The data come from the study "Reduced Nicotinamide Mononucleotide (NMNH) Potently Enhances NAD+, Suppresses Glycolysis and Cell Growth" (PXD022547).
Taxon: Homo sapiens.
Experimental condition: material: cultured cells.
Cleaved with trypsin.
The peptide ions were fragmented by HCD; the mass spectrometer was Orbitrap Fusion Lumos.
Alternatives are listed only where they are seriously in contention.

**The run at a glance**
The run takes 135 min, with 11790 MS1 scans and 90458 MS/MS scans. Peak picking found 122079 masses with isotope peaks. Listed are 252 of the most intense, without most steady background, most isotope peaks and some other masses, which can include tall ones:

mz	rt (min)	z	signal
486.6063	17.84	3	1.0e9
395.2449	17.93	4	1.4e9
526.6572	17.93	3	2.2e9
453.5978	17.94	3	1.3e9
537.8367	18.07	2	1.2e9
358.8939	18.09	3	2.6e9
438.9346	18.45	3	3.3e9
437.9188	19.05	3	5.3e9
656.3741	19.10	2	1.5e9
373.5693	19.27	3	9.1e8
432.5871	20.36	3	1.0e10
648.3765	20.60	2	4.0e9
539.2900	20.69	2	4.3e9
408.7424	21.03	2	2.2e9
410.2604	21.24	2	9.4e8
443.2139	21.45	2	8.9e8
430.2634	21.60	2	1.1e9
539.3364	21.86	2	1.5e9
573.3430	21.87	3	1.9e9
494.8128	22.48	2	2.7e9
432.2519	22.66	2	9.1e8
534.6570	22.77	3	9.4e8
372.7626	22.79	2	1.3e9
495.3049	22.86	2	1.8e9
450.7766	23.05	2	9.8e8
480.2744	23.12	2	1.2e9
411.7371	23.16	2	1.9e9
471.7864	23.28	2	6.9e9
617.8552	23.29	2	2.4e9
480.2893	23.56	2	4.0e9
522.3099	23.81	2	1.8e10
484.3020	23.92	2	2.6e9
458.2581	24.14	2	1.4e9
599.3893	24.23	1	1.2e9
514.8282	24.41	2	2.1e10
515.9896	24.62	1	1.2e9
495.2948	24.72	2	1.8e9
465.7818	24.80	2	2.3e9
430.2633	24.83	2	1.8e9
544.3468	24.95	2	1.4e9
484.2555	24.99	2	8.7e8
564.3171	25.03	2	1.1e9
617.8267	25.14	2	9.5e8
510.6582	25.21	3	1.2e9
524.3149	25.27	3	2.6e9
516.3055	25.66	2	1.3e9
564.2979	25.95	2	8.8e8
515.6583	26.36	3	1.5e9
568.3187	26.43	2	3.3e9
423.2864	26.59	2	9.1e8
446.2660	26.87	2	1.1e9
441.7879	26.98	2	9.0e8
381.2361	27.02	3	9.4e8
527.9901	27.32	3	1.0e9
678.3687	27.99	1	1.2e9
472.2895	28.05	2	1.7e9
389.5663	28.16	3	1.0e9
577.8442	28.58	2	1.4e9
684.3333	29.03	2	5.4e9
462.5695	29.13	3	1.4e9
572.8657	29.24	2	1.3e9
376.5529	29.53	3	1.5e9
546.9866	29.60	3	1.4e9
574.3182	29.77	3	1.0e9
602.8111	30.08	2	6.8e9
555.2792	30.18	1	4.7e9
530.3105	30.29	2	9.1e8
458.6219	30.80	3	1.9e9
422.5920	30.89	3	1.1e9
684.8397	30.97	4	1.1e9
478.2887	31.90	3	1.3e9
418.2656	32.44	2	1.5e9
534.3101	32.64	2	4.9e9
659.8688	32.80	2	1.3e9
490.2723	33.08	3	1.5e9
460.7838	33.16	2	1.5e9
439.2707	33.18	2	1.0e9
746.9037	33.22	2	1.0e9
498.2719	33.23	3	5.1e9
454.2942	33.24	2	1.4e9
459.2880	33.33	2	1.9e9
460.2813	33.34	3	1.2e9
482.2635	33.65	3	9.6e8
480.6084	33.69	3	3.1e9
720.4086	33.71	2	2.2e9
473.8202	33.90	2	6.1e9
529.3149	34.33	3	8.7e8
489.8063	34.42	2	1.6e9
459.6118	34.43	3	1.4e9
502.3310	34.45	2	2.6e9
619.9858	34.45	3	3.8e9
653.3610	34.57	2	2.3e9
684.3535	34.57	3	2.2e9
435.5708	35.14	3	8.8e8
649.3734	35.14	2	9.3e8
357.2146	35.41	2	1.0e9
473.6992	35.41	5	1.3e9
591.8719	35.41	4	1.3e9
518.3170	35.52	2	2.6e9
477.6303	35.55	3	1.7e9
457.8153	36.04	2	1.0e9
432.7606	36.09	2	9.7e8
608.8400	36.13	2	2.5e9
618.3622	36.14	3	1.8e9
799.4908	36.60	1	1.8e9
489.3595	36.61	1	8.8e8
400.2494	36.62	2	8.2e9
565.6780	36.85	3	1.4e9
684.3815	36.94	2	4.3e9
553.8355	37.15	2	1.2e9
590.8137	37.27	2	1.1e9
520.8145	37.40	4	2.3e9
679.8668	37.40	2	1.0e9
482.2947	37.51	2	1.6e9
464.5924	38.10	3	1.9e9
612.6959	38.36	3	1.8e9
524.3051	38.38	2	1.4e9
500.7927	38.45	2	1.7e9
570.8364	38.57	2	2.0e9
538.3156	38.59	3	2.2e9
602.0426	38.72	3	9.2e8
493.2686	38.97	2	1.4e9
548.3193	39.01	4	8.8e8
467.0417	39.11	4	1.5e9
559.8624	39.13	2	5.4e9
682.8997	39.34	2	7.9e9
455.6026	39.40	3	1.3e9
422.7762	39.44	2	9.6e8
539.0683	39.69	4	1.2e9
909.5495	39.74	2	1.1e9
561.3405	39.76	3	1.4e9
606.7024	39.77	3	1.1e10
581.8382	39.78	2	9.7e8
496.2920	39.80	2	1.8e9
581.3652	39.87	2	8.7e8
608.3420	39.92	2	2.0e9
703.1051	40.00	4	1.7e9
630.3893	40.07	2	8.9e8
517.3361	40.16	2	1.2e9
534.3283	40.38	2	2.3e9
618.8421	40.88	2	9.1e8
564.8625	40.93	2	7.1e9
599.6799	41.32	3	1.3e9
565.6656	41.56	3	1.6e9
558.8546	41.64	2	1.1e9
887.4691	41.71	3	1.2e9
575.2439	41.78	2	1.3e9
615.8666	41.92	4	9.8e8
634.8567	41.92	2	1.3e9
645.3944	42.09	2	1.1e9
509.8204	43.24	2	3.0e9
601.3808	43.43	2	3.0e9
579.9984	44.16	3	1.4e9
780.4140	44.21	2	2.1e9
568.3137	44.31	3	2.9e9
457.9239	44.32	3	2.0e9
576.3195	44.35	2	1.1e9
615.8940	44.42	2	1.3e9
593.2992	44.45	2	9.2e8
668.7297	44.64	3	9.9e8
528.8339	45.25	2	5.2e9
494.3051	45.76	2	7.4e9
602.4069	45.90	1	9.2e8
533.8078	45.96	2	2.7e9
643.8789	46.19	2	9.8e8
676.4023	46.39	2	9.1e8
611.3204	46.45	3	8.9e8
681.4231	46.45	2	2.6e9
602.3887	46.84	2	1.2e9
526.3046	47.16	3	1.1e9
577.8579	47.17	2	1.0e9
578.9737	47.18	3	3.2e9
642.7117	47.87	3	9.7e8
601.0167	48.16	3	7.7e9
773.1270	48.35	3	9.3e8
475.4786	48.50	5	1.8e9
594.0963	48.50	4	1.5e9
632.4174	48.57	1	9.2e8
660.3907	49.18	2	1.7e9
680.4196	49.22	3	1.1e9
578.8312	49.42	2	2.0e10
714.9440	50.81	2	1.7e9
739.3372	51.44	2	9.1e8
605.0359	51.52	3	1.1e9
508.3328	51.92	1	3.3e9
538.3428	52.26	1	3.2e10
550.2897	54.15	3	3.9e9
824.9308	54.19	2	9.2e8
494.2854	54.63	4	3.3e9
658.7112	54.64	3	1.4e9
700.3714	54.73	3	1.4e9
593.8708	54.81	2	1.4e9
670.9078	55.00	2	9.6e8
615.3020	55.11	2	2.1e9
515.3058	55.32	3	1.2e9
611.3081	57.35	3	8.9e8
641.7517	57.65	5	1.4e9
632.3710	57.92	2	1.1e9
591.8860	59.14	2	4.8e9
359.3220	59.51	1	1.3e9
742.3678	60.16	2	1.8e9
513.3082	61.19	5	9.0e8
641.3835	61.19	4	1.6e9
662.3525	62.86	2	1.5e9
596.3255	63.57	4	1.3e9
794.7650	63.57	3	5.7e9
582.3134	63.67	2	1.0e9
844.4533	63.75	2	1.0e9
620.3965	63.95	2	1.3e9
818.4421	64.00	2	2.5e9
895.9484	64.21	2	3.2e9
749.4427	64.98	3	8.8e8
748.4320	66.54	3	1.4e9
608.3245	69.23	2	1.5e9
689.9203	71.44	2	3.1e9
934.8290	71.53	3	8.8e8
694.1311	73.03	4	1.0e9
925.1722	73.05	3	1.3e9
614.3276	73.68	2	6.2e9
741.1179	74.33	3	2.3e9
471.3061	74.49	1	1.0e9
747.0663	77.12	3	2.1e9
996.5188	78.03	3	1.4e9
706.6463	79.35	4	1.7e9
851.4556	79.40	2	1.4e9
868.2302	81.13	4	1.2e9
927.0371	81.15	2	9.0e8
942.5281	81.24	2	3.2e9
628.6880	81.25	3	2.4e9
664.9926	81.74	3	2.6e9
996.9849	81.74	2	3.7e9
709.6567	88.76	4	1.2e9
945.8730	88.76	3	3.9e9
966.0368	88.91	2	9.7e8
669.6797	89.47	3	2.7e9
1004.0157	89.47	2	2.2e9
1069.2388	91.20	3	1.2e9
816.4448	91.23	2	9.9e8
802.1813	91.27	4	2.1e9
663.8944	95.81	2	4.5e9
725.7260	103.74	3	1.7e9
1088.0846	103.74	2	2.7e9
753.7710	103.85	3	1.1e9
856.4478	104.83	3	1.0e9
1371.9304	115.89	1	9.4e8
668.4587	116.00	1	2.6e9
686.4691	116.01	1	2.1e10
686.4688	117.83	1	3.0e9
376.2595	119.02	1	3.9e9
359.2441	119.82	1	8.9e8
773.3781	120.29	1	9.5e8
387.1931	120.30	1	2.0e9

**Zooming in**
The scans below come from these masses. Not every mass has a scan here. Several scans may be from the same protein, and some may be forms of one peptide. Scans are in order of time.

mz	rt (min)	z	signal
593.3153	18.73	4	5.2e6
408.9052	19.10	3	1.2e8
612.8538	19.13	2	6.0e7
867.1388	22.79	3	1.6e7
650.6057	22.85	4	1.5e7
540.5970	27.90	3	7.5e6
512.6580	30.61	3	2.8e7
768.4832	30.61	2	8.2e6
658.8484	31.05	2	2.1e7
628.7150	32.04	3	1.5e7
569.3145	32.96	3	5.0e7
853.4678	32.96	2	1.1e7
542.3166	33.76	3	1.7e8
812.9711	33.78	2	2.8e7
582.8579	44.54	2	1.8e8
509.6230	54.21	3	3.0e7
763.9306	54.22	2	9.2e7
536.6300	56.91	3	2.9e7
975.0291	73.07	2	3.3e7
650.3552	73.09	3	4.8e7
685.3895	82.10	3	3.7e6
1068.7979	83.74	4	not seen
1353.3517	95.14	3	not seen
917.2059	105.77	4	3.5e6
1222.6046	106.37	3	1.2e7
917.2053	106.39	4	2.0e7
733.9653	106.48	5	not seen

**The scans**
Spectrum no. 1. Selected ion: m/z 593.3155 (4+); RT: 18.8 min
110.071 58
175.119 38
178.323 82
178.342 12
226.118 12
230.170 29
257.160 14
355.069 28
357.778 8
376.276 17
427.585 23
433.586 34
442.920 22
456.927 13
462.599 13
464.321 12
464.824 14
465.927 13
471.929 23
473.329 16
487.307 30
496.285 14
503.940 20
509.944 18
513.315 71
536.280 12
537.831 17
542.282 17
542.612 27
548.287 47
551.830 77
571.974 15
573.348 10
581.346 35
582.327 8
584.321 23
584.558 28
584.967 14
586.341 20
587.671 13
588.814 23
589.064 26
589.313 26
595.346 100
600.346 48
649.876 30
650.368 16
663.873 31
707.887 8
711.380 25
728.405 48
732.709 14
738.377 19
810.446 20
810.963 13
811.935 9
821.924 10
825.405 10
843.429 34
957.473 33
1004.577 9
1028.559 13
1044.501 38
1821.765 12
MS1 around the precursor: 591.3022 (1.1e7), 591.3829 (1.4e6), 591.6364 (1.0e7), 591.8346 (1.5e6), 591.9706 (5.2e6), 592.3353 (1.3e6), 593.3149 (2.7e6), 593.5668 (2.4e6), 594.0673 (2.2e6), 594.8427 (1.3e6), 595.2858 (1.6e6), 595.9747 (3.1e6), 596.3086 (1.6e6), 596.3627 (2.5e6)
Annotated peaks: 175.119 (y1 +R), 513.315 (y4 +PQI), 257.160 (y4(2+)), 600.346 (y5 +S), 728.405 (y6 +Q), 843.429 (y7 +D), 957.473 (y8 +N), 1044.501 (y9 +S), 487.307 (b2 +EK[TMT6plex]), 551.830 (b5(2+) +K[TMT6plex]EE), 595.346 (b6(2+) +S), 663.873 (b7(2+) +H), 442.920 (b7(3+)), 471.929 (b8(3+) +S), 509.944 (b9(3+) +N), 821.924 (b10(2+) +D), 548.287 (b10(3+)), 732.709 (b15(3+)), 496.285 (y4-17), 582.327 (y5-18), 711.380 (y6-17), 586.341 (b6-18(2+)), 588.814 (precursor-18(4+)), 589.064 (precursor-17(4+)), 226.118 (internal-PQ), 110.071 (imm. H), 230.170 (cleaved tag), 589.313 (precursor-17(4+) iso1)
Interpretation: EK[TMT6plex]K[TMT6plex]EESHSNDQSPQIR
Confidence: 0.95
Protein: Echinoderm microtubule-associated protein-like 4 (EML4, Q9HC35)

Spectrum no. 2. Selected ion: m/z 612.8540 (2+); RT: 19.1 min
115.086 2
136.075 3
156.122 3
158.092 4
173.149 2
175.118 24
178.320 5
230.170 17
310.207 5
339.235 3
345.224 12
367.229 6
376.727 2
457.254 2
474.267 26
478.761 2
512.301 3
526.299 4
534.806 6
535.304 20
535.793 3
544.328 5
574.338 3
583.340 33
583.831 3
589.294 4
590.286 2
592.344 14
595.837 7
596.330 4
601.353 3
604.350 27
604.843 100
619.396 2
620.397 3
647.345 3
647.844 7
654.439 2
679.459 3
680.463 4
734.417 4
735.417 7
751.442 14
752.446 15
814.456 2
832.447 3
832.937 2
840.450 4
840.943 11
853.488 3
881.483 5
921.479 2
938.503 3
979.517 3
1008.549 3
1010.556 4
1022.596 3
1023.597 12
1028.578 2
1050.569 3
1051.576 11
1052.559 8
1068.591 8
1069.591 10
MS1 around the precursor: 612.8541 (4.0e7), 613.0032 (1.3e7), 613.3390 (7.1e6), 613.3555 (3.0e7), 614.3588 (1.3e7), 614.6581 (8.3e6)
Annotated peaks: 175.118 (y1 +R), 345.224 (y3 +GL), 474.267 (y4 +E), 589.294 (y5 +D), 367.229 (b1 +[TMT6plex]-H), 751.442 (b4 +LRD), 158.092 (y1-17), 734.417 (b4-17), 339.235 (a1), 230.170 (cleaved tag)
Interpretation: [TMT6plex]-HLRDEGLR
Confidence: 0.99
Protein: Vesicle-associated membrane protein-associated protein A (VAPA, Q9P0L0)

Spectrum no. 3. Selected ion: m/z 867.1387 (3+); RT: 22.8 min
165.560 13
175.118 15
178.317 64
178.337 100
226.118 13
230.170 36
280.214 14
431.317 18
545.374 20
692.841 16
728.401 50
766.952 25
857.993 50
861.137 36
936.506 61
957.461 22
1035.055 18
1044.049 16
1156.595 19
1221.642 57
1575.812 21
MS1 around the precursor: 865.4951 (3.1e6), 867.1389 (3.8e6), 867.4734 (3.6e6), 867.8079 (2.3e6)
Relative to scan 1, the neutral mass is about 229.16 Da heavier. Recurring here: that scan's y1, y6 and y8. Shifted by that mass, divided by the ion's charge: that scan's b10(2+) to 936.506.
Annotated peaks: 175.118 (y1 +R), 728.401 (y6), 957.461 (y8 +ND), 936.506 (b10(2+)), 1044.049 (b12(2+) +QS), 1156.595 (b14(2+) +PQ), 1035.055 (b12-18(2+)), 861.137 (precursor-18(3+)), 230.170 (cleaved tag)
Interpretation: [TMT6plex]-EK[TMT6plex]K[TMT6plex]EESHSNDQSPQIR
Confidence: 0.90
Protein: Echinoderm microtubule-associated protein-like 4 (EML4, Q9HC35)

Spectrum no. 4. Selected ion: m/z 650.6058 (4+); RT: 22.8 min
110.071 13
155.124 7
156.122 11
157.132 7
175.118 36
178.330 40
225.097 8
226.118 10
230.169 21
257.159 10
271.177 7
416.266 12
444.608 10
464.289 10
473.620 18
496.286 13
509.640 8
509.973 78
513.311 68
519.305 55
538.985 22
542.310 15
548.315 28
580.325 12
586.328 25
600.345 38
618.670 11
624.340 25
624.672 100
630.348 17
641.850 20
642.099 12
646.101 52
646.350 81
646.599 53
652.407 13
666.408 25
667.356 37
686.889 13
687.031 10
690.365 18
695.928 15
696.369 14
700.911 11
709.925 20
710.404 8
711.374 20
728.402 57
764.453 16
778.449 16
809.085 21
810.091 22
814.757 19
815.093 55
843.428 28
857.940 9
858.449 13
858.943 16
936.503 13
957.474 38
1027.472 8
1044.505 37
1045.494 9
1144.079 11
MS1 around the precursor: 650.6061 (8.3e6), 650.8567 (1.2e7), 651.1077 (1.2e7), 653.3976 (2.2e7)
The same neutral mass as scan 3, at another charge and at about the same time. The peaks in common include scan 3's b10(2+), y1, y6 and y8.
Annotated peaks: 175.118 (y1 +R), 513.311 (y4 +PQI), 257.159 (y4(2+)), 600.345 (y5 +S), 728.402 (y6 +Q), 843.428 (y7 +D), 957.474 (y8 +N), 1044.505 (y9 +S), 666.408 (b5(2+)), 444.608 (b5(3+)), 709.925 (b6(2+) +S), 473.620 (b6(3+)), 778.449 (b7(2+) +H), 519.305 (b7(3+)), 548.315 (b8(3+) +S), 586.328 (b9(3+) +N), 936.503 (b10(2+) +D), 624.672 (b10(3+)), 667.356 (b11(3+) +Q), 696.369 (b12(3+) +S), 271.177 (y2-17), 496.286 (y4-17), 711.374 (y6-17), 1027.472 (y9-17), 646.101 (precursor-18(4+)), 646.350 (precursor-17(4+)), 225.097 (internal-SH), 226.118 (internal-PQ), 110.071 (imm. H), 230.169 (cleaved tag), 646.599 (precursor-17(4+) iso1)
Interpretation: [TMT6plex]-EK[TMT6plex]K[TMT6plex]EESHSNDQSPQIR
Confidence: 0.99
Protein: Echinoderm microtubule-associated protein-like 4 (EML4, Q9HC35)

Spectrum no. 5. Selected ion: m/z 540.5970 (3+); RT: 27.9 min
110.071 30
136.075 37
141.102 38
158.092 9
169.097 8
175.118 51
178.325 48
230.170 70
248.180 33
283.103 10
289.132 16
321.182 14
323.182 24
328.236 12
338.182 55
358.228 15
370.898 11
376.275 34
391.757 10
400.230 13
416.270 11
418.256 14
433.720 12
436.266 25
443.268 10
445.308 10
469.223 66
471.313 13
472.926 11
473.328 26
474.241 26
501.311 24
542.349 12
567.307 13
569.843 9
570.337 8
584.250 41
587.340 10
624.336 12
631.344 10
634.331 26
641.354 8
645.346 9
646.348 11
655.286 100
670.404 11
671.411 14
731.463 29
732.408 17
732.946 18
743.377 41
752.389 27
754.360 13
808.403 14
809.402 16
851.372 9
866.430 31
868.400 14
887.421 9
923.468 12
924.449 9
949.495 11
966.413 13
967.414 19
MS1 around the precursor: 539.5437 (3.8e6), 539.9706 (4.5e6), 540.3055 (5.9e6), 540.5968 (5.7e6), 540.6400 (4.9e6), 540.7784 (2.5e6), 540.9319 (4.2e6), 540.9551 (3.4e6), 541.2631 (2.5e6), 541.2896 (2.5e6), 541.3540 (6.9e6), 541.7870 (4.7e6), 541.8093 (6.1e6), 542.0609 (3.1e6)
Annotated peaks: none made
Interpretation: unknown

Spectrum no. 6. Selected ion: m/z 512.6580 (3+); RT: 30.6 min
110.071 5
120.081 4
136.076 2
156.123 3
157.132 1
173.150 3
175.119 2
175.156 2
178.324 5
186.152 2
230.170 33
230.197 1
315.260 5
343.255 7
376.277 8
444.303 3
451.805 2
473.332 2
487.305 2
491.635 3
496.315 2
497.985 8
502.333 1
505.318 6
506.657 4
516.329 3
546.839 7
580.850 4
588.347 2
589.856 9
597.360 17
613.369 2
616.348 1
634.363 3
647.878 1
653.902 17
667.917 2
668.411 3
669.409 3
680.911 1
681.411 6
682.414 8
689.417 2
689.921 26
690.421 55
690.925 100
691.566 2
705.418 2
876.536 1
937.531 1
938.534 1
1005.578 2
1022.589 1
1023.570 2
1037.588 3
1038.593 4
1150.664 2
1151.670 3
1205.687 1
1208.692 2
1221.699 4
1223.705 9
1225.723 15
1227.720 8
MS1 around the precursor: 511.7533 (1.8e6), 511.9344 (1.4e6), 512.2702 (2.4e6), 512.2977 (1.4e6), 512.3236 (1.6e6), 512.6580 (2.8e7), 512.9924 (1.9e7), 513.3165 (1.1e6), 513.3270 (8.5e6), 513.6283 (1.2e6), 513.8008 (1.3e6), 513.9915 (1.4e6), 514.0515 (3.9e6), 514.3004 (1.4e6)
Annotated peaks: 376.277 (y1 +K[TMT6plex]), 505.318 (y2 +E), 634.363 (y3 +E), 496.315 (y4(2+) +K[TMT6plex]), 546.839 (y5(2+) +T), 597.360 (y6(2+) +T), 343.255 (b1 +[TMT6plex]-L), 444.303 (b2 +T), 451.805 (b4(2+) +TK[TMT6plex]), 516.329 (b5(2+) +E), 580.850 (b6(2+) +E), 487.305 (y2-18), 616.348 (y3-18), 315.260 (a1), 506.657 (precursor-18(3+)), 230.170 (cleaved tag)
Interpretation: [TMT6plex]-LTTK[TMT6plex]EEK[TMT6plex]
Confidence: 0.99
Protein: E3 ubiquitin-protein ligase RBBP6 (RBBP6, Q7Z6E9)

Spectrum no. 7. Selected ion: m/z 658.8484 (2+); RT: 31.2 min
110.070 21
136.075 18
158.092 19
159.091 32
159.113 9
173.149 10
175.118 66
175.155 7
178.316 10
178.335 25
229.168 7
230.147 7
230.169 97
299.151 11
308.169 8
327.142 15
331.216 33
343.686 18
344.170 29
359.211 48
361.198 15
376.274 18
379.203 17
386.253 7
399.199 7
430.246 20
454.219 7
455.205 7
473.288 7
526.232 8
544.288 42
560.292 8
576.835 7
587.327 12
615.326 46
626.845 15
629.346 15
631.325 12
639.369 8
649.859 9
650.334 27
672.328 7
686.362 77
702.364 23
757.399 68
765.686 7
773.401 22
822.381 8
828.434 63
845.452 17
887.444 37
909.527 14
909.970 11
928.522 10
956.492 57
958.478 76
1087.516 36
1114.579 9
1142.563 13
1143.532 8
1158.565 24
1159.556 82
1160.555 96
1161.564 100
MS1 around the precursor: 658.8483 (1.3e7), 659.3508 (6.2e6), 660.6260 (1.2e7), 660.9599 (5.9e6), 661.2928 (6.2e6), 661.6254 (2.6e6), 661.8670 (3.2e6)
Annotated peaks: 175.118 (y1 +R), 361.198 (y2 +W), 560.292 (y4 +AQ), 631.325 (y5 +A), 702.364 (y6 +A), 773.401 (y7 +A), 887.444 (y8 +N), 958.478 (y9 +A), 359.211 (b1 +[TMT6plex]-E), 430.246 (b2 +A), 544.288 (b3 +N), 615.326 (b4 +A), 686.362 (b5 +A), 757.399 (b6 +A), 828.434 (b7 +A), 956.492 (b8 +Q), 1142.563 (b9 +W), 158.092 (y1-17), 344.170 (y2-17), 331.216 (a1), 587.327 (a4), 1114.579 (a9), 650.334 (precursor-17(2+)), 159.091 (imm. W), 230.169 (cleaved tag)
Interpretation: [TMT6plex]-EANAAAAQWR
Confidence: 0.99
Protein: Homer protein homolog 3 (HOMER3, Q9NSC5)

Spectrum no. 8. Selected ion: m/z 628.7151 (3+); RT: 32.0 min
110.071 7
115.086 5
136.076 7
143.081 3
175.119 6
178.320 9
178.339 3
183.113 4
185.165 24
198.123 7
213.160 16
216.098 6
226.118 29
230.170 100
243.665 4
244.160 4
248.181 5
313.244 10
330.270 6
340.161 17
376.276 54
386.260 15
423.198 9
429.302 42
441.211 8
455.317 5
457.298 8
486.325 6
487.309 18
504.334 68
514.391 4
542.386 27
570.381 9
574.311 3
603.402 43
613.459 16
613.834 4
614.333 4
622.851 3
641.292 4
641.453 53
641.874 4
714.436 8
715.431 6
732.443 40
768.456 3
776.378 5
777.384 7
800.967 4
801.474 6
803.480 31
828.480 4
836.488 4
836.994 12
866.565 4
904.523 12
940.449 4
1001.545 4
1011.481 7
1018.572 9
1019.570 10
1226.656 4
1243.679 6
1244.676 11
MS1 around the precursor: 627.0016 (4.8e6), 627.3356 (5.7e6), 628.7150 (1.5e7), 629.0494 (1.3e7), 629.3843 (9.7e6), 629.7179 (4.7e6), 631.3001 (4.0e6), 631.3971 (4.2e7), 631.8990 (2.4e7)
Annotated peaks: 376.276 (y1 +K[TMT6plex]), 504.334 (y2 +Q), 603.402 (y3 +V), 732.443 (y4 +E), 803.480 (y5 +A), 904.523 (y6 +T), 1018.572 (y7 +N), 1243.679 (y9 +PQ), 800.967 (y10(2+) +K[TMT6plex]), 836.488 (y11(2+) +A), 213.160 (b2 +VL), 641.453 (b4 +AK[TMT6plex]), 866.565 (b6 +PQ), 486.325 (y2-18), 487.309 (y2-17), 244.160 (y2-17(2+)), 714.436 (y4-18), 1001.545 (y7-17), 1226.656 (y9-17), 613.834 (y9-17(2+)), 185.165 (a2), 613.459 (a4), 198.123 (internal-PQ-28), 216.098 (internal-NT), 226.118 (internal-PQ), 340.161 (internal-PQN), 429.302 (internal-AK[TMT6plex]), 441.211 (internal-PQNT), 455.317 (internal-K[TMT6plex]P), 542.386 (internal-LAK[TMT6plex]), 641.292 (internal-PQNTAE), 230.170 (cleaved tag), 614.333 (y9-17(2+) iso1), 801.474 (y10(2+) iso1), 1019.570 (y7 iso1)
Interpretation: VLAK[TMT6plex]PQNTAEVQK[TMT6plex]
Confidence: 0.99
Protein: Poliovirus receptor (PVR, P15151)

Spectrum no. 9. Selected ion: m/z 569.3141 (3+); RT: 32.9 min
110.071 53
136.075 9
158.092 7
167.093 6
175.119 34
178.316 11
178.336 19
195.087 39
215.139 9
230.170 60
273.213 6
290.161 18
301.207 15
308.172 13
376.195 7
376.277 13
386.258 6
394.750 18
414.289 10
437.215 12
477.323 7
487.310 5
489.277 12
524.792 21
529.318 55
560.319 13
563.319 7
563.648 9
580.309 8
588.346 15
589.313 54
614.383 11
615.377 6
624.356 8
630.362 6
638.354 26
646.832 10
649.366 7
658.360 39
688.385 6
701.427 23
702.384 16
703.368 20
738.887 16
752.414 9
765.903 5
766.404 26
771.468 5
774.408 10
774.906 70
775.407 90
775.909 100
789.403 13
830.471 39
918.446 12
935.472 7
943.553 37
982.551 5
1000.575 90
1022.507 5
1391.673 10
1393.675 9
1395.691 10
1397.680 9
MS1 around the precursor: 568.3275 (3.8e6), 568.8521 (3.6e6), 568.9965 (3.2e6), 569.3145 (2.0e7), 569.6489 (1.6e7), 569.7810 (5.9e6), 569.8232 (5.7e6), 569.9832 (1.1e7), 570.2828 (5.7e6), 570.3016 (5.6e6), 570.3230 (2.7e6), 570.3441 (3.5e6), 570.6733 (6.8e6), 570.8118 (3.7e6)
Annotated peaks: 175.119 (y1 +R), 394.750 (y4(2+) +K[TMT6plex]QQ), 524.792 (y6(2+) +ME), 589.313 (y7(2+) +E), 646.832 (y8(2+) +D), 703.368 (y9(2+) +L), 301.207 (b1 +[TMT6plex]-A), 414.289 (b2 +L), 529.318 (b3 +D), 658.360 (b4 +E), 789.403 (b5 +M), 918.446 (b6 +E), 638.354 (b7(2+) +K[TMT6plex]), 702.384 (b8(2+) +Q), 158.092 (y1-17), 771.468 (y4-17), 580.309 (y7-18(2+)), 273.213 (a1), 630.362 (a4), 614.383 (internal-K[TMT6plex]QQ), 230.170 (cleaved tag)
Interpretation: [TMT6plex]-ALDEMEK[TMT6plex]QQR
Confidence: 0.99
Protein: Paraspeckle component 1 (PSPC1, Q8WXF1)

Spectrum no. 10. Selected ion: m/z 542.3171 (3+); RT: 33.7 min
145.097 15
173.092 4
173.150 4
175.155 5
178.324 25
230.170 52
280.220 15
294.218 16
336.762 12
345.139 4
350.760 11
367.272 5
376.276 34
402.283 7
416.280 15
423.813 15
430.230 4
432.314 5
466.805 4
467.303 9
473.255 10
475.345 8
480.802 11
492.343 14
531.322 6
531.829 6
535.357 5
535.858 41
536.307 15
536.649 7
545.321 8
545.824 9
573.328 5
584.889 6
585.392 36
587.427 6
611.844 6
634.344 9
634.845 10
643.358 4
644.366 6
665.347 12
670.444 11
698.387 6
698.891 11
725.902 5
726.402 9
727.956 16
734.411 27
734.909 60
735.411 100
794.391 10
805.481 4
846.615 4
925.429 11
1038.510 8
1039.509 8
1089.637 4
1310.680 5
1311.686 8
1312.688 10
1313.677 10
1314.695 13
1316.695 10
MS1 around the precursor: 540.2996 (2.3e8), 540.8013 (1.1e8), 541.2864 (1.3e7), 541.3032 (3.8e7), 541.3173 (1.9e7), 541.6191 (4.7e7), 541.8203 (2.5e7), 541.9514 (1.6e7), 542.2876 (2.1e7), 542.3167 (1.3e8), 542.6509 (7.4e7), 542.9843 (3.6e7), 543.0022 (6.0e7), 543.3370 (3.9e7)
Annotated peaks: 376.276 (y1 +K[TMT6plex]), 536.307 (y2 +C[Carbamidomethyl]), 665.347 (y3 +E), 794.391 (y4 +E), 925.429 (y5 +M), 1038.510 (y6 +L), 587.427 (b1 +[TMT6plex]-K[TMT6plex]), 294.218 (b1(2+)), 350.760 (b2(2+) +L), 416.280 (b3(2+) +M), 480.802 (b4(2+) +E), 1089.637 (b5 +E), 545.321 (b5(2+)), 230.170 (cleaved tag), 545.824 (b5(2+) iso1), 1039.509 (y6 iso1)
Interpretation: [TMT6plex]-K[TMT6plex]LMEEC[Carbamidomethyl]K[TMT6plex]
Confidence: 0.99
Protein: Vesicle-associated membrane protein-associated protein A (VAPA, Q9P0L0)

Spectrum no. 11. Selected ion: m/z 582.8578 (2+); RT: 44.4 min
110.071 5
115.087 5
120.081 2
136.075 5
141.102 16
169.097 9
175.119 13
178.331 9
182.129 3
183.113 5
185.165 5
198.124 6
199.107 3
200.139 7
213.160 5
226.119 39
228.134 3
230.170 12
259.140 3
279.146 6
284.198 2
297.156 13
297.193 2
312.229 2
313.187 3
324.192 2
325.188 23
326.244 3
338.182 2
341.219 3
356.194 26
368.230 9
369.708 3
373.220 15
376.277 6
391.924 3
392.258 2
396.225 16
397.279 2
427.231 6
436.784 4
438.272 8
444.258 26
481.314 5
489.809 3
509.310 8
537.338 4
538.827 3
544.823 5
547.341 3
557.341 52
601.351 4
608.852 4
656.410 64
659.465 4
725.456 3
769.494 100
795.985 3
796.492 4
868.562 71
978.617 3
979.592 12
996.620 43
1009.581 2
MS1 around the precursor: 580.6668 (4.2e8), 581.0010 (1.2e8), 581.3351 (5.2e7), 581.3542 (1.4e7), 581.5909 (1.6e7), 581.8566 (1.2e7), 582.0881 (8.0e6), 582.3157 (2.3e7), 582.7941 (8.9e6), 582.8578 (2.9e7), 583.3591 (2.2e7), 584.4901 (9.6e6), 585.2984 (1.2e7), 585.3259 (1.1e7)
Annotated peaks: none made
Interpretation: unassigned

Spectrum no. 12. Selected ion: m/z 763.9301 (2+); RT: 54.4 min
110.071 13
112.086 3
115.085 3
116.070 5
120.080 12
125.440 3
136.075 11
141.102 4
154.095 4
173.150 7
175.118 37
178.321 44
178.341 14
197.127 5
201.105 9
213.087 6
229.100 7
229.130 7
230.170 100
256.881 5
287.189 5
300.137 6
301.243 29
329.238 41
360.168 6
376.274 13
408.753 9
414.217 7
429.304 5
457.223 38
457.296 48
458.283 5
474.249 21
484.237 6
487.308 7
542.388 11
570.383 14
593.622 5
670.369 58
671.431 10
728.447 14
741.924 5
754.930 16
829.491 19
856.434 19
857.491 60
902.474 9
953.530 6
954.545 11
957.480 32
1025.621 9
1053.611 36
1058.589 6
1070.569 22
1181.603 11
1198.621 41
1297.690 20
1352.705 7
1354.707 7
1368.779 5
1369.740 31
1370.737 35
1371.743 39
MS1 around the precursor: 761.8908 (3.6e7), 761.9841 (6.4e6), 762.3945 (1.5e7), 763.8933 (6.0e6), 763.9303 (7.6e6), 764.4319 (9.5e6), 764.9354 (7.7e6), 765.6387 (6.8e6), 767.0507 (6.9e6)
Annotated peaks: 175.118 (y1 +R), 474.249 (y4 +PMA), 670.369 (y6 +PV), 856.434 (y8 +GE), 957.480 (y9 +T), 1070.569 (y10 +L), 1198.621 (y11 +Q), 329.238 (b1 +[TMT6plex]-V), 457.296 (b2 +Q), 570.383 (b3 +L), 671.431 (b4 +T), 728.447 (b5 +G), 857.491 (b6 +E), 954.545 (b7 +P), 1053.611 (b8 +V), 229.130 (y2-17), 360.168 (y3-17), 457.223 (y4-17), 1181.603 (y11-17), 301.243 (a1), 429.304 (a2), 542.388 (a3), 829.491 (a6), 1025.621 (a8), 754.930 (precursor-18(2+)), 197.127 (internal-PV), 201.105 (internal-PM-28), 229.100 (internal-PM), 300.137 (internal-PMA), 112.086 (imm. R-17), 230.170 (cleaved tag)
Interpretation: [TMT6plex]-VQLTGEPVPMAR
Confidence: 0.99
Protein: Poliovirus receptor (PVR, P15151)

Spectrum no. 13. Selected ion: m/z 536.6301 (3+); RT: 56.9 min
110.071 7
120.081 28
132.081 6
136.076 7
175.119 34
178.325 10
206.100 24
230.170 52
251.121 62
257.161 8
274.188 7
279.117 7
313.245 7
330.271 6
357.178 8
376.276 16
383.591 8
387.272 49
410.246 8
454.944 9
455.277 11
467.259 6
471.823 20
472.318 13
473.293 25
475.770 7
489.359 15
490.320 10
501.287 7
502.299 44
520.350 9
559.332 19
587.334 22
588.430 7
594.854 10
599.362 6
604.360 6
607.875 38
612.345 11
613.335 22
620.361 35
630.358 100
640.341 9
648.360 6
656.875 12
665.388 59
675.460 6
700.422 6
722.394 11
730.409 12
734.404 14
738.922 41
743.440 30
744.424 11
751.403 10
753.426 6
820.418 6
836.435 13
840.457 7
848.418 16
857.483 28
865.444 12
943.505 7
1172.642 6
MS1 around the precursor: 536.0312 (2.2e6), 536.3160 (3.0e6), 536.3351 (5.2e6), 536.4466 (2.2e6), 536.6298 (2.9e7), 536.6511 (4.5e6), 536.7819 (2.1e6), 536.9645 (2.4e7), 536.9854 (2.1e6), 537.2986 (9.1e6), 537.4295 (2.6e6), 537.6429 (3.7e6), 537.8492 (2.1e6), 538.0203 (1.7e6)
Annotated peaks: 175.119 (y1 +R), 274.188 (y2 +V), 387.272 (y3 +L), 502.299 (y4 +D), 630.358 (y5 +Q), 743.440 (y6 +L), 857.483 (y7 +N), 607.875 (y8(2+) +K[TMT6plex]), 665.388 (y9(2+) +D), 738.922 (y10(2+) +F), 279.117 (b2 +MF), 751.403 (b4 +DK[TMT6plex]), 865.444 (b5 +N), 257.161 (y2-17), 612.345 (y5-18), 613.335 (y5-17), 840.457 (y7-17), 599.362 (y8-17(2+)), 656.875 (y9-17(2+)), 730.409 (y10-17(2+)), 848.418 (b5-17), 251.121 (a2), 357.178 (internal-LQD), 473.293 (internal-DK[TMT6plex]), 587.334 (internal-DK[TMT6plex]N), 620.361 (internal-FDK[TMT6plex]), 700.422 (internal-DK[TMT6plex]NL), 734.404 (internal-FDK[TMT6plex]N), 120.081 (imm. F), 230.170 (cleaved tag)
Interpretation: MFDK[TMT6plex]NLQDLVR
Confidence: 0.99
Protein: AP-3 complex subunit delta-1 (AP3D1, O14617)

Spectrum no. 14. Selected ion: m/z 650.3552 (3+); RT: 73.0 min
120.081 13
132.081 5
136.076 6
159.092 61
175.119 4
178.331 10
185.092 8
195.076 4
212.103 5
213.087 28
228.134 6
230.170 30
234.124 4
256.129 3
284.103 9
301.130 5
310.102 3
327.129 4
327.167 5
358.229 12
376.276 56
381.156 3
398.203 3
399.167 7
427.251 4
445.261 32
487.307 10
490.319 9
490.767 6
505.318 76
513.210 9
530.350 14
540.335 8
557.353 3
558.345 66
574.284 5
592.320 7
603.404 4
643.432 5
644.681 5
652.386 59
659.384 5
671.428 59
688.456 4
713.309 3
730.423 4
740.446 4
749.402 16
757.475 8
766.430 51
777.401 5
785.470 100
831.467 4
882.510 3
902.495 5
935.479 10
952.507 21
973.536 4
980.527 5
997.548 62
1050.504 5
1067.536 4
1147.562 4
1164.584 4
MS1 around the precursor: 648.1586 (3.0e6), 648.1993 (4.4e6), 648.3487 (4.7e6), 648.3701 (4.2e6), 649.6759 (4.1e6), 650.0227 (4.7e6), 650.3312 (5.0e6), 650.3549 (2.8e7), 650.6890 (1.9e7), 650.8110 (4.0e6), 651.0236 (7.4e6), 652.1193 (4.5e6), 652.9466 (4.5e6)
Annotated peaks: 376.276 (y1 +K[TMT6plex]), 505.318 (y2 +E), 652.386 (y3 +F), 766.430 (y4 +N), 952.507 (y5 +W), 1067.536 (y6 +D), 1164.584 (y7 +P), 358.229 (b1 +[TMT6plex]-Q), 445.261 (b2 +S), 558.345 (b3 +I), 671.428 (b4 +I), 785.470 (b5 +N), 997.548 (b7 +PD), 487.307 (y2-18), 749.402 (y4-17), 935.479 (y5-17), 1050.504 (y6-17), 1147.562 (y7-17), 574.284 (y7-17(2+)), 427.251 (b2-18), 540.335 (b3-18), 980.527 (b7-17), 530.350 (a3), 643.432 (a4), 757.475 (a5), 644.681 (precursor-17(3+)), 185.092 (internal-PD-28), 212.103 (internal-NP), 213.087 (internal-PD), 228.134 (internal-IN), 301.130 (internal-WN), 327.129 (internal-NPD), 399.167 (internal-PDW), 513.210 (internal-NPDW), 120.081 (imm. F), 159.092 (imm. W), 230.170 (cleaved tag)
Interpretation: [TMT6plex]-QSIINPDWNFEK[TMT6plex]
Confidence: 0.99
Protein: Vesicle-fusing ATPase (NSF, P46459)

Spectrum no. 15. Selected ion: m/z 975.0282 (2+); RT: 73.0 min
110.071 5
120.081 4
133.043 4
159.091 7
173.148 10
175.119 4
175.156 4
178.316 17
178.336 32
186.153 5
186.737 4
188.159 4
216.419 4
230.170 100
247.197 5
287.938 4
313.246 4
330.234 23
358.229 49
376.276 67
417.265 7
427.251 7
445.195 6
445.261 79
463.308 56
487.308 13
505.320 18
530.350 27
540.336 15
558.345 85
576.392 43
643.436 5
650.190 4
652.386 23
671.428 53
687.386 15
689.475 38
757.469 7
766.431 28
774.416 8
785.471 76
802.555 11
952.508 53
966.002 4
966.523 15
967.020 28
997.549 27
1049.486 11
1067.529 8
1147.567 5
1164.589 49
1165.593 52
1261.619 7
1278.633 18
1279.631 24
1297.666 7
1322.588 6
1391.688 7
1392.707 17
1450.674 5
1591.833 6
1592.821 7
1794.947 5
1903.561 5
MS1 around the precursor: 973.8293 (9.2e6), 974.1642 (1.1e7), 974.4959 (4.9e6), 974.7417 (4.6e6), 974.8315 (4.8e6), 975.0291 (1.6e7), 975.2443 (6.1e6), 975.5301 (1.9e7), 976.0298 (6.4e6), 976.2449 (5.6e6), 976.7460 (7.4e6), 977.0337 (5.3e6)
The same neutral mass as scan 14, in a different charge state and at about the same time. The peaks in common include scan 14's b7, y1, y2, y3, y4, y5, y6 and y7.
Annotated peaks: 376.276 (y1 +K[TMT6plex]), 505.320 (y2 +E), 652.386 (y3 +F), 766.431 (y4 +N), 952.508 (y5 +W), 1067.529 (y6 +D), 1164.589 (y7 +P), 1278.633 (y8 +N), 1591.833 (y11 +SII), 358.229 (b1 +[TMT6plex]-Q), 445.261 (b2 +S), 558.345 (b3 +I), 671.428 (b4 +I), 785.471 (b5 +N), 997.549 (b7 +PD), 1297.666 (b9 +WN), 487.308 (y2-18), 1147.567 (y7-17), 427.251 (b2-18), 540.336 (b3-18), 330.234 (a1), 417.265 (a2), 530.350 (a3), 643.436 (a4), 966.523 (precursor-17(2+)), 120.081 (imm. F), 159.091 (imm. W), 230.170 (cleaved tag), 967.020 (precursor-17(2+) iso1), 1165.593 (y7 iso1), 1279.631 (y8 iso1)
Interpretation: [TMT6plex]-QSIINPDWNFEK[TMT6plex]
Confidence: 0.99
Protein: Vesicle-fusing ATPase (NSF, P46459)

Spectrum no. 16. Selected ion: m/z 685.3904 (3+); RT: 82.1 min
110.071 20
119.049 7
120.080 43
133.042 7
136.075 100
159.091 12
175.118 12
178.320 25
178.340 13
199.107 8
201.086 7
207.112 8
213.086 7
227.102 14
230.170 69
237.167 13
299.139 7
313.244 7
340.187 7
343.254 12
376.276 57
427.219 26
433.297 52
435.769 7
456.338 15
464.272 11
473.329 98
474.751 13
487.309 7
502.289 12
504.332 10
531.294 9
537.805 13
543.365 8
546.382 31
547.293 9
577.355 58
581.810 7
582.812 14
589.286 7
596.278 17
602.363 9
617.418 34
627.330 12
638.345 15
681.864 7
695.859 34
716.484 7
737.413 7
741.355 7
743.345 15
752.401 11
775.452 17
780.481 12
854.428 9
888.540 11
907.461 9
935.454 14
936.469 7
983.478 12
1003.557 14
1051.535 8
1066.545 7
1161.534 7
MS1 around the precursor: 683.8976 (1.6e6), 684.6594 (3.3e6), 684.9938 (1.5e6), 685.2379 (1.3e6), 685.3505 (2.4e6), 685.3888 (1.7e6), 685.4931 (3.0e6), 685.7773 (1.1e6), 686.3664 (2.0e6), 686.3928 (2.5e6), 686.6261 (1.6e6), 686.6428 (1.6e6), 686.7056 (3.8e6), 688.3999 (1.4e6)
Annotated peaks: 376.276 (y1 +K[TMT6plex]), 433.297 (y2 +G), 546.382 (y3 +I), 617.418 (y4 +A), 780.481 (y5 +Y), 464.272 (b2 +[TMT6plex]-YA), 577.355 (b3 +I), 775.452 (b5 +PT), 888.540 (b6 +I), 1003.557 (b7 +D), 427.219 (internal-PTID), 136.075 (imm. Y), 230.170 (cleaved tag)
Interpretation: [TMT6plex]-YAIPTIDAEAYAIGK[TMT6plex]
Confidence: 0.99
Protein: E3 ubiquitin-protein ligase RBBP6 (RBBP6, Q7Z6E9)

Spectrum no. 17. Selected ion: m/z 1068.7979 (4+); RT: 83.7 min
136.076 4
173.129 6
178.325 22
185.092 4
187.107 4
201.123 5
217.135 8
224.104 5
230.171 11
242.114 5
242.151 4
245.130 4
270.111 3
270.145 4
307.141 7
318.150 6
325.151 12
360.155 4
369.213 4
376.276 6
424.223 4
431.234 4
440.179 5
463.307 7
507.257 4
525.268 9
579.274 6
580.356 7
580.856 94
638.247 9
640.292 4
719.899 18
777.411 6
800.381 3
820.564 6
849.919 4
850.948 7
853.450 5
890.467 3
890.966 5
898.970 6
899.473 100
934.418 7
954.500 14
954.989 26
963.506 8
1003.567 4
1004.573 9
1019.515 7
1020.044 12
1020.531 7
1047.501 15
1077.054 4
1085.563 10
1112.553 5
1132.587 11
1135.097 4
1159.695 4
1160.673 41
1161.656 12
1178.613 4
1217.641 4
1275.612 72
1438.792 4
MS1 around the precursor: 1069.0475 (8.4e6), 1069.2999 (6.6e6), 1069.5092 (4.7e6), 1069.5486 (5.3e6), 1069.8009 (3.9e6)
Annotated peaks: 376.276 (y1 +K[TMT6plex]), 463.307 (y2 +S), 820.564 (y3 +K[TMT6plex]), 580.856 (y6(2+) +PNE), 1438.792 (y8 +YD), 719.899 (y8(2+)), 777.411 (y9(2+) +D), 850.948 (y10(2+) +F), 899.473 (y11(2+) +P), 963.506 (y12(2+) +Q), 1020.044 (y13(2+) +L), 1085.563 (y14(2+) +M), 1135.097 (y15(2+) +V), 1178.613 (y16(2+) +S), 1132.587 (y27(3+)), 579.274 (b4), 934.418 (b8), 1047.501 (b9 +I), 1275.612 (b11 +ID), 890.467 (y11-18(2+)), 890.966 (y11-17(2+)), 954.500 (y12-18(2+)), 954.989 (y12-17(2+)), 1077.054 (y14-17(2+)), 800.381 (b15-18(2+)), 849.919 (b16-18(2+)), 173.129 (internal-TV-28), 187.107 (internal-VS), 201.123 (internal-TV), 217.135 (internal-ML-28), 224.104 (internal-PGS-18), 242.114 (internal-PGS), 242.151 (internal-LQ), 245.130 (internal-ML), 318.150 (internal-SVM), 360.155 (internal-PFD), 431.234 (internal-SVML), 638.247 (internal-PFDYD), 136.076 (imm. Y), 230.171 (cleaved tag)
Interpretation: YC[Carbamidomethyl]VRPNSGIIDPGSTVTVSVMLQPFDYDPNEK[TMT6plex]SK[TMT6plex]
Confidence: 0.99
Protein: Vesicle-associated membrane protein-associated protein A (VAPA, Q9P0L0)

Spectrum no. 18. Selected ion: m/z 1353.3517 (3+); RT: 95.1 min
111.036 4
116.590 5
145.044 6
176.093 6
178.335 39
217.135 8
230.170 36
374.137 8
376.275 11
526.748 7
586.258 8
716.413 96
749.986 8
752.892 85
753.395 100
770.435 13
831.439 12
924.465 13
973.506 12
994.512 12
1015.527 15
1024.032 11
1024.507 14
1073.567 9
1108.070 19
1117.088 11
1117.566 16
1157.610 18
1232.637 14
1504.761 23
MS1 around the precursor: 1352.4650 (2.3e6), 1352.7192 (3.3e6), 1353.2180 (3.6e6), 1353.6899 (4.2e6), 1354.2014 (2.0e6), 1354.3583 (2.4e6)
Annotated peaks: 376.275 (y1 +K[TMT6plex]), 716.413 (y4 +PNE), 831.439 (y5 +D), 994.512 (y6 +Y), 1504.761 (b11), 752.892 (b11(2+)), 973.506 (b16(2+)), 1024.032 (b17(2+) +T), 1073.567 (b18(2+) +V), 1117.088 (b19(2+) +S), 1015.527 (b17-17(2+)), 1108.070 (b19-18(2+)), 1157.610 (b20-18(2+)), 230.170 (cleaved tag), 753.395 (b11(2+) iso1)
Interpretation: [TMT6plex]-YC[Carbamidomethyl]VRPNSGIIDPGSTVTVSVMLQPFDYDPNEK[TMT6plex] with an M+1 precursor
Confidence: 0.90
Protein: Vesicle-associated membrane protein-associated protein A (VAPA, Q9P0L0)

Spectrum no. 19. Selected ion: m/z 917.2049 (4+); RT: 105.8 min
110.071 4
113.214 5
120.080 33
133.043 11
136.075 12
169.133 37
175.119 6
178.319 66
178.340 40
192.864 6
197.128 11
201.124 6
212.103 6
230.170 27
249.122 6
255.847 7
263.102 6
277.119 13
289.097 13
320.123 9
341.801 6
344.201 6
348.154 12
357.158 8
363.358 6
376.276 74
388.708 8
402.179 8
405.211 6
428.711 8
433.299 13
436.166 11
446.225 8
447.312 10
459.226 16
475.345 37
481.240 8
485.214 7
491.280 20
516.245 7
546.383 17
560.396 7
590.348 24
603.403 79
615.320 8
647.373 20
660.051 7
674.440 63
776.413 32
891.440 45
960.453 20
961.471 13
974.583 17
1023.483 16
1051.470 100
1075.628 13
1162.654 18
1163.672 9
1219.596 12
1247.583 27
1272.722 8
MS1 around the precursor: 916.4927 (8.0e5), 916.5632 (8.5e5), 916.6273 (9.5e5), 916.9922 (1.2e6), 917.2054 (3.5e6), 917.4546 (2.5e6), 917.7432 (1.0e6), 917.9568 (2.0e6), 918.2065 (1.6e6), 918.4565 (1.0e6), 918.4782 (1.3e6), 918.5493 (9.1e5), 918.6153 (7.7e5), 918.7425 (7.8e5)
Annotated peaks: 376.276 (y1 +K[TMT6plex]), 475.345 (y2 +V), 546.383 (y3 +A), 603.403 (y4 +G), 674.440 (y5 +A), 974.583 (y9), 1075.628 (y10 +T), 1162.654 (y11 +S), 491.280 (b2 +[TMT6plex]-FN), 590.348 (b3 +V), 647.373 (b4 +G), 776.413 (b5 +E), 891.440 (b6 +D), 1051.470 (b7 +C[Carbamidomethyl]), 1247.583 (b9 +PV), 1219.596 (a9), 169.133 (internal-PV-28), 197.128 (internal-PV), 201.124 (internal-LS), 249.122 (internal-FE-28), 263.102 (internal-FD), 277.119 (internal-FE), 289.097 (internal-C[Carbamidomethyl]Q), 320.123 (internal-FDG), 357.158 (internal-C[Carbamidomethyl]PV), 402.179 (internal-C[Carbamidomethyl]QL), 436.166 (internal-FC[Carbamidomethyl]Q), 459.226 (internal-PVFD), 516.245 (internal-PVFDG), 120.080 (imm. F), 133.043 (imm. C(cam)), 230.170 (cleaved tag)
Interpretation: [TMT6plex]-FNVGEDC[Carbamidomethyl]PVFDGLFEFC[Carbamidomethyl]QLSTGGSVAGAVK[TMT6plex]
Confidence: 0.99
Protein: Histone deacetylase 2 (HDAC2, Q92769)

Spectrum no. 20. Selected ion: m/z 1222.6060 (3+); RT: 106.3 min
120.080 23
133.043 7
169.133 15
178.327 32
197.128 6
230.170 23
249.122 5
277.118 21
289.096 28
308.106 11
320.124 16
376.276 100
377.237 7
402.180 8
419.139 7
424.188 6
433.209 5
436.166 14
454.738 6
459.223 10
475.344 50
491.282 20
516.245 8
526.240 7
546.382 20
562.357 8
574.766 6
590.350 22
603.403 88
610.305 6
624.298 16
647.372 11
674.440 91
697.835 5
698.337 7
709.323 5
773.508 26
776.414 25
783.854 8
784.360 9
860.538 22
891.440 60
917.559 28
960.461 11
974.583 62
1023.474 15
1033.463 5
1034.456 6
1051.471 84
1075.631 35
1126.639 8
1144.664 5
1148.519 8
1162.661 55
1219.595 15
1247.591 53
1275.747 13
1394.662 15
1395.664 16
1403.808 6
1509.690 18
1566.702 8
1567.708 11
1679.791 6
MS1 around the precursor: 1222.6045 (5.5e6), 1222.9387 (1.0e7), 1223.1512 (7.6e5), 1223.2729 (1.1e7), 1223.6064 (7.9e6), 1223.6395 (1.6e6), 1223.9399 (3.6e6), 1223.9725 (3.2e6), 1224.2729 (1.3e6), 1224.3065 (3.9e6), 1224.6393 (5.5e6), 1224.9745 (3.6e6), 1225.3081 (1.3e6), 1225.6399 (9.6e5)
Same neutral mass as scan 19, in a different charge state. The peaks in common include that scan's y1, y2, y3, y4, y5, y9, y10 and y11.
Annotated peaks: 376.276 (y1 +K[TMT6plex]), 475.344 (y2 +V), 546.382 (y3 +A), 603.403 (y4 +G), 674.440 (y5 +A), 773.508 (y6 +V), 860.538 (y7 +S), 917.559 (y8 +G), 974.583 (y9 +G), 1075.631 (y10 +T), 1162.661 (y11 +S), 1275.747 (y12 +L), 1403.808 (y13 +Q), 377.237 (b1 +[TMT6plex]-F), 491.282 (b2 +N), 590.350 (b3 +V), 647.372 (b4 +G), 776.414 (b5 +E), 891.440 (b6 +D), 1051.471 (b7 +C[Carbamidomethyl]), 1148.519 (b8 +P), 1247.591 (b9 +V), 1394.662 (b10 +F), 1509.690 (b11 +D), 1566.702 (b12 +G), 1679.791 (b13 +L), 1033.463 (b7-18), 562.357 (a3), 1023.474 (a7), 1219.595 (a9), 169.133 (internal-PV-28), 197.128 (internal-PV), 249.122 (internal-FE-28), 277.118 (internal-FE), 289.096 (internal-C[Carbamidomethyl]Q), 308.106 (internal-FC[Carbamidomethyl]), 320.124 (internal-FDG), 402.180 (internal-C[Carbamidomethyl]QL), 424.188 (internal-FEF), 433.209 (internal-FDGL), 436.166 (internal-FC[Carbamidomethyl]Q), 459.223 (internal-PVFD), 516.245 (internal-PVFDG), 120.080 (imm. F), 133.043 (imm. C(cam)), 230.170 (cleaved tag), 1395.664 (b10 iso1), 1567.708 (b12 iso1)
Interpretation: [TMT6plex]-FNVGEDC[Carbamidomethyl]PVFDGLFEFC[Carbamidomethyl]QLSTGGSVAGAVK[TMT6plex]
Confidence: 0.99
Protein: Histone deacetylase 2 (HDAC2, Q92769)

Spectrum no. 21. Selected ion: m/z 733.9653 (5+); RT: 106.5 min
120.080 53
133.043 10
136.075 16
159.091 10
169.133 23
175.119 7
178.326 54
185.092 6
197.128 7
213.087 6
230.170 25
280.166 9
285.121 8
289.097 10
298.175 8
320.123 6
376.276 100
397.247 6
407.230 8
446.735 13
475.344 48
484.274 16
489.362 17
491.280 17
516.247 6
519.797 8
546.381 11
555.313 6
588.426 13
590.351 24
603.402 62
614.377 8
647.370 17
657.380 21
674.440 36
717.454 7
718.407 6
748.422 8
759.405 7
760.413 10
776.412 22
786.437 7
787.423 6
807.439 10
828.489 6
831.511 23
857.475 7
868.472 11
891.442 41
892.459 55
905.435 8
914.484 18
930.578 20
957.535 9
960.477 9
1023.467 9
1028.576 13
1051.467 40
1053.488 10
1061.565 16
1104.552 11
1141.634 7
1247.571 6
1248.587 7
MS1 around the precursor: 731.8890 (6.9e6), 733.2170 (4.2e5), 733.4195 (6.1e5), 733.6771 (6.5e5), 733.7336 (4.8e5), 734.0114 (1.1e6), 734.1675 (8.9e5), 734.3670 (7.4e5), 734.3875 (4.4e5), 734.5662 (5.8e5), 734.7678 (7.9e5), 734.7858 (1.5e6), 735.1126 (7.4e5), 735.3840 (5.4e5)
Same neutral mass as scan 19, in a different charge state. Recurring here: that scan's b5, b6, b7, y1, y2, y3, y4 and y5.
Annotated peaks: 376.276 (y1 +K[TMT6plex]), 475.344 (y2 +V), 546.381 (y3 +A), 603.402 (y4 +G), 674.440 (y5 +A), 491.280 (b2 +[TMT6plex]-FN), 590.351 (b3 +V), 647.370 (b4 +G), 776.412 (b5 +E), 891.442 (b6 +D), 1051.467 (b7 +C[Carbamidomethyl]), 748.422 (a5), 169.133 (internal-PV-28), 197.128 (internal-PV), 289.097 (internal-C[Carbamidomethyl]Q), 320.123 (internal-FDG), 516.247 (internal-PVFDG), 120.080 (imm. F), 133.043 (imm. C(cam)), 230.170 (cleaved tag)
Interpretation: [TMT6plex]-FNVGEDC[Carbamidomethyl]PVFDGLFEFC[Carbamidomethyl]QLSTGGSVAGAVK[TMT6plex]
Confidence: 0.90
Protein: Histone deacetylase 2 (HDAC2, Q92769)

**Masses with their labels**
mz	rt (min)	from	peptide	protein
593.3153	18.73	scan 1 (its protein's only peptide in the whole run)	EK[TMT6plex]K[TMT6plex]EESHSNDQSPQIR	EML4 (rests on one peptide)
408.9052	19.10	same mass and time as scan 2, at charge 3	[TMT6plex]-HLRDEGLR	VAPA
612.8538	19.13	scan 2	[TMT6plex]-HLRDEGLR	VAPA
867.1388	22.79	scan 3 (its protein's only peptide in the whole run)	[TMT6plex]-EK[TMT6plex]K[TMT6plex]EESHSNDQSPQIR	EML4 (rests on one peptide)
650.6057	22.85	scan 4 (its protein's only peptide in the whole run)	[TMT6plex]-EK[TMT6plex]K[TMT6plex]EESHSNDQSPQIR	EML4 (rests on one peptide)
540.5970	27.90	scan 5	unknown	-
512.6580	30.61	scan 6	[TMT6plex]-LTTK[TMT6plex]EEK[TMT6plex]	RBBP6
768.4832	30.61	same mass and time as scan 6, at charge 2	[TMT6plex]-LTTK[TMT6plex]EEK[TMT6plex]	RBBP6
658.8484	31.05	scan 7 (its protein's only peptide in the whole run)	[TMT6plex]-EANAAAAQWR	HOMER3 (rests on one peptide)
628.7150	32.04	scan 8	VLAK[TMT6plex]PQNTAEVQK[TMT6plex]	PVR
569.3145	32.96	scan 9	[TMT6plex]-ALDEMEK[TMT6plex]QQR	PSPC1
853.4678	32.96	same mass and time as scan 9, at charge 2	[TMT6plex]-ALDEMEK[TMT6plex]QQR	PSPC1
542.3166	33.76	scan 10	[TMT6plex]-K[TMT6plex]LMEEC[Carbamidomethyl]K[TMT6plex]	VAPA
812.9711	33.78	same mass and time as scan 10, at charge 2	[TMT6plex]-K[TMT6plex]LMEEC[Carbamidomethyl]K[TMT6plex]	VAPA
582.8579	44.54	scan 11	unknown	-
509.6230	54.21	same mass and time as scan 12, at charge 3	[TMT6plex]-VQLTGEPVPMAR	PVR
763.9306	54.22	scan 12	[TMT6plex]-VQLTGEPVPMAR	PVR
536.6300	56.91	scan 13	MFDK[TMT6plex]NLQDLVR	AP3D1
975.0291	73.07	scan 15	[TMT6plex]-QSIINPDWNFEK[TMT6plex]	NSF
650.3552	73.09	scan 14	[TMT6plex]-QSIINPDWNFEK[TMT6plex]	NSF
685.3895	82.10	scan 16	[TMT6plex]-YAIPTIDAEAYAIGK[TMT6plex]	RBBP6
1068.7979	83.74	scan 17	YC[Carbamidomethyl]VRPNSGIIDPGSTVTVSVMLQPFDYDPNEK[TMT6plex]SK[TMT6plex]	VAPA
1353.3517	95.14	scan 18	[TMT6plex]-YC[Carbamidomethyl]VRPNSGIIDPGSTVTVSVMLQPFDYDPNEK[TMT6plex] with an M+1 precursor	VAPA
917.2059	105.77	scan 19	[TMT6plex]-FNVGEDC[Carbamidomethyl]PVFDGLFEFC[Carbamidomethyl]QLSTGGSVAGAVK[TMT6plex]	HDAC2
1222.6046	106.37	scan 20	[TMT6plex]-FNVGEDC[Carbamidomethyl]PVFDGLFEFC[Carbamidomethyl]QLSTGGSVAGAVK[TMT6plex]	HDAC2
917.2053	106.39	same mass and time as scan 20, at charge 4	[TMT6plex]-FNVGEDC[Carbamidomethyl]PVFDGLFEFC[Carbamidomethyl]QLSTGGSVAGAVK[TMT6plex]	HDAC2
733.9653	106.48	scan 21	[TMT6plex]-FNVGEDC[Carbamidomethyl]PVFDGLFEFC[Carbamidomethyl]QLSTGGSVAGAVK[TMT6plex]	HDAC2

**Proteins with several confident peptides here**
- Scans 2, 10, 17 and 18: 4 peptides of Vesicle-associated membrane protein-associated protein A (VAPA, Q9P0L0). These scans cover residues 59-92, 174-180 and 195-202 of its 249 residues.
- Scans 6 and 16: 2 peptides of E3 ubiquitin-protein ligase RBBP6 (RBBP6, Q7Z6E9). These scans cover residues 218-232 and 1123-1129 of its 1792 residues.
- Scans 8 and 12: 2 peptides of Poliovirus receptor (PVR, P15151). These scans cover residues 141-165 of its 417 residues.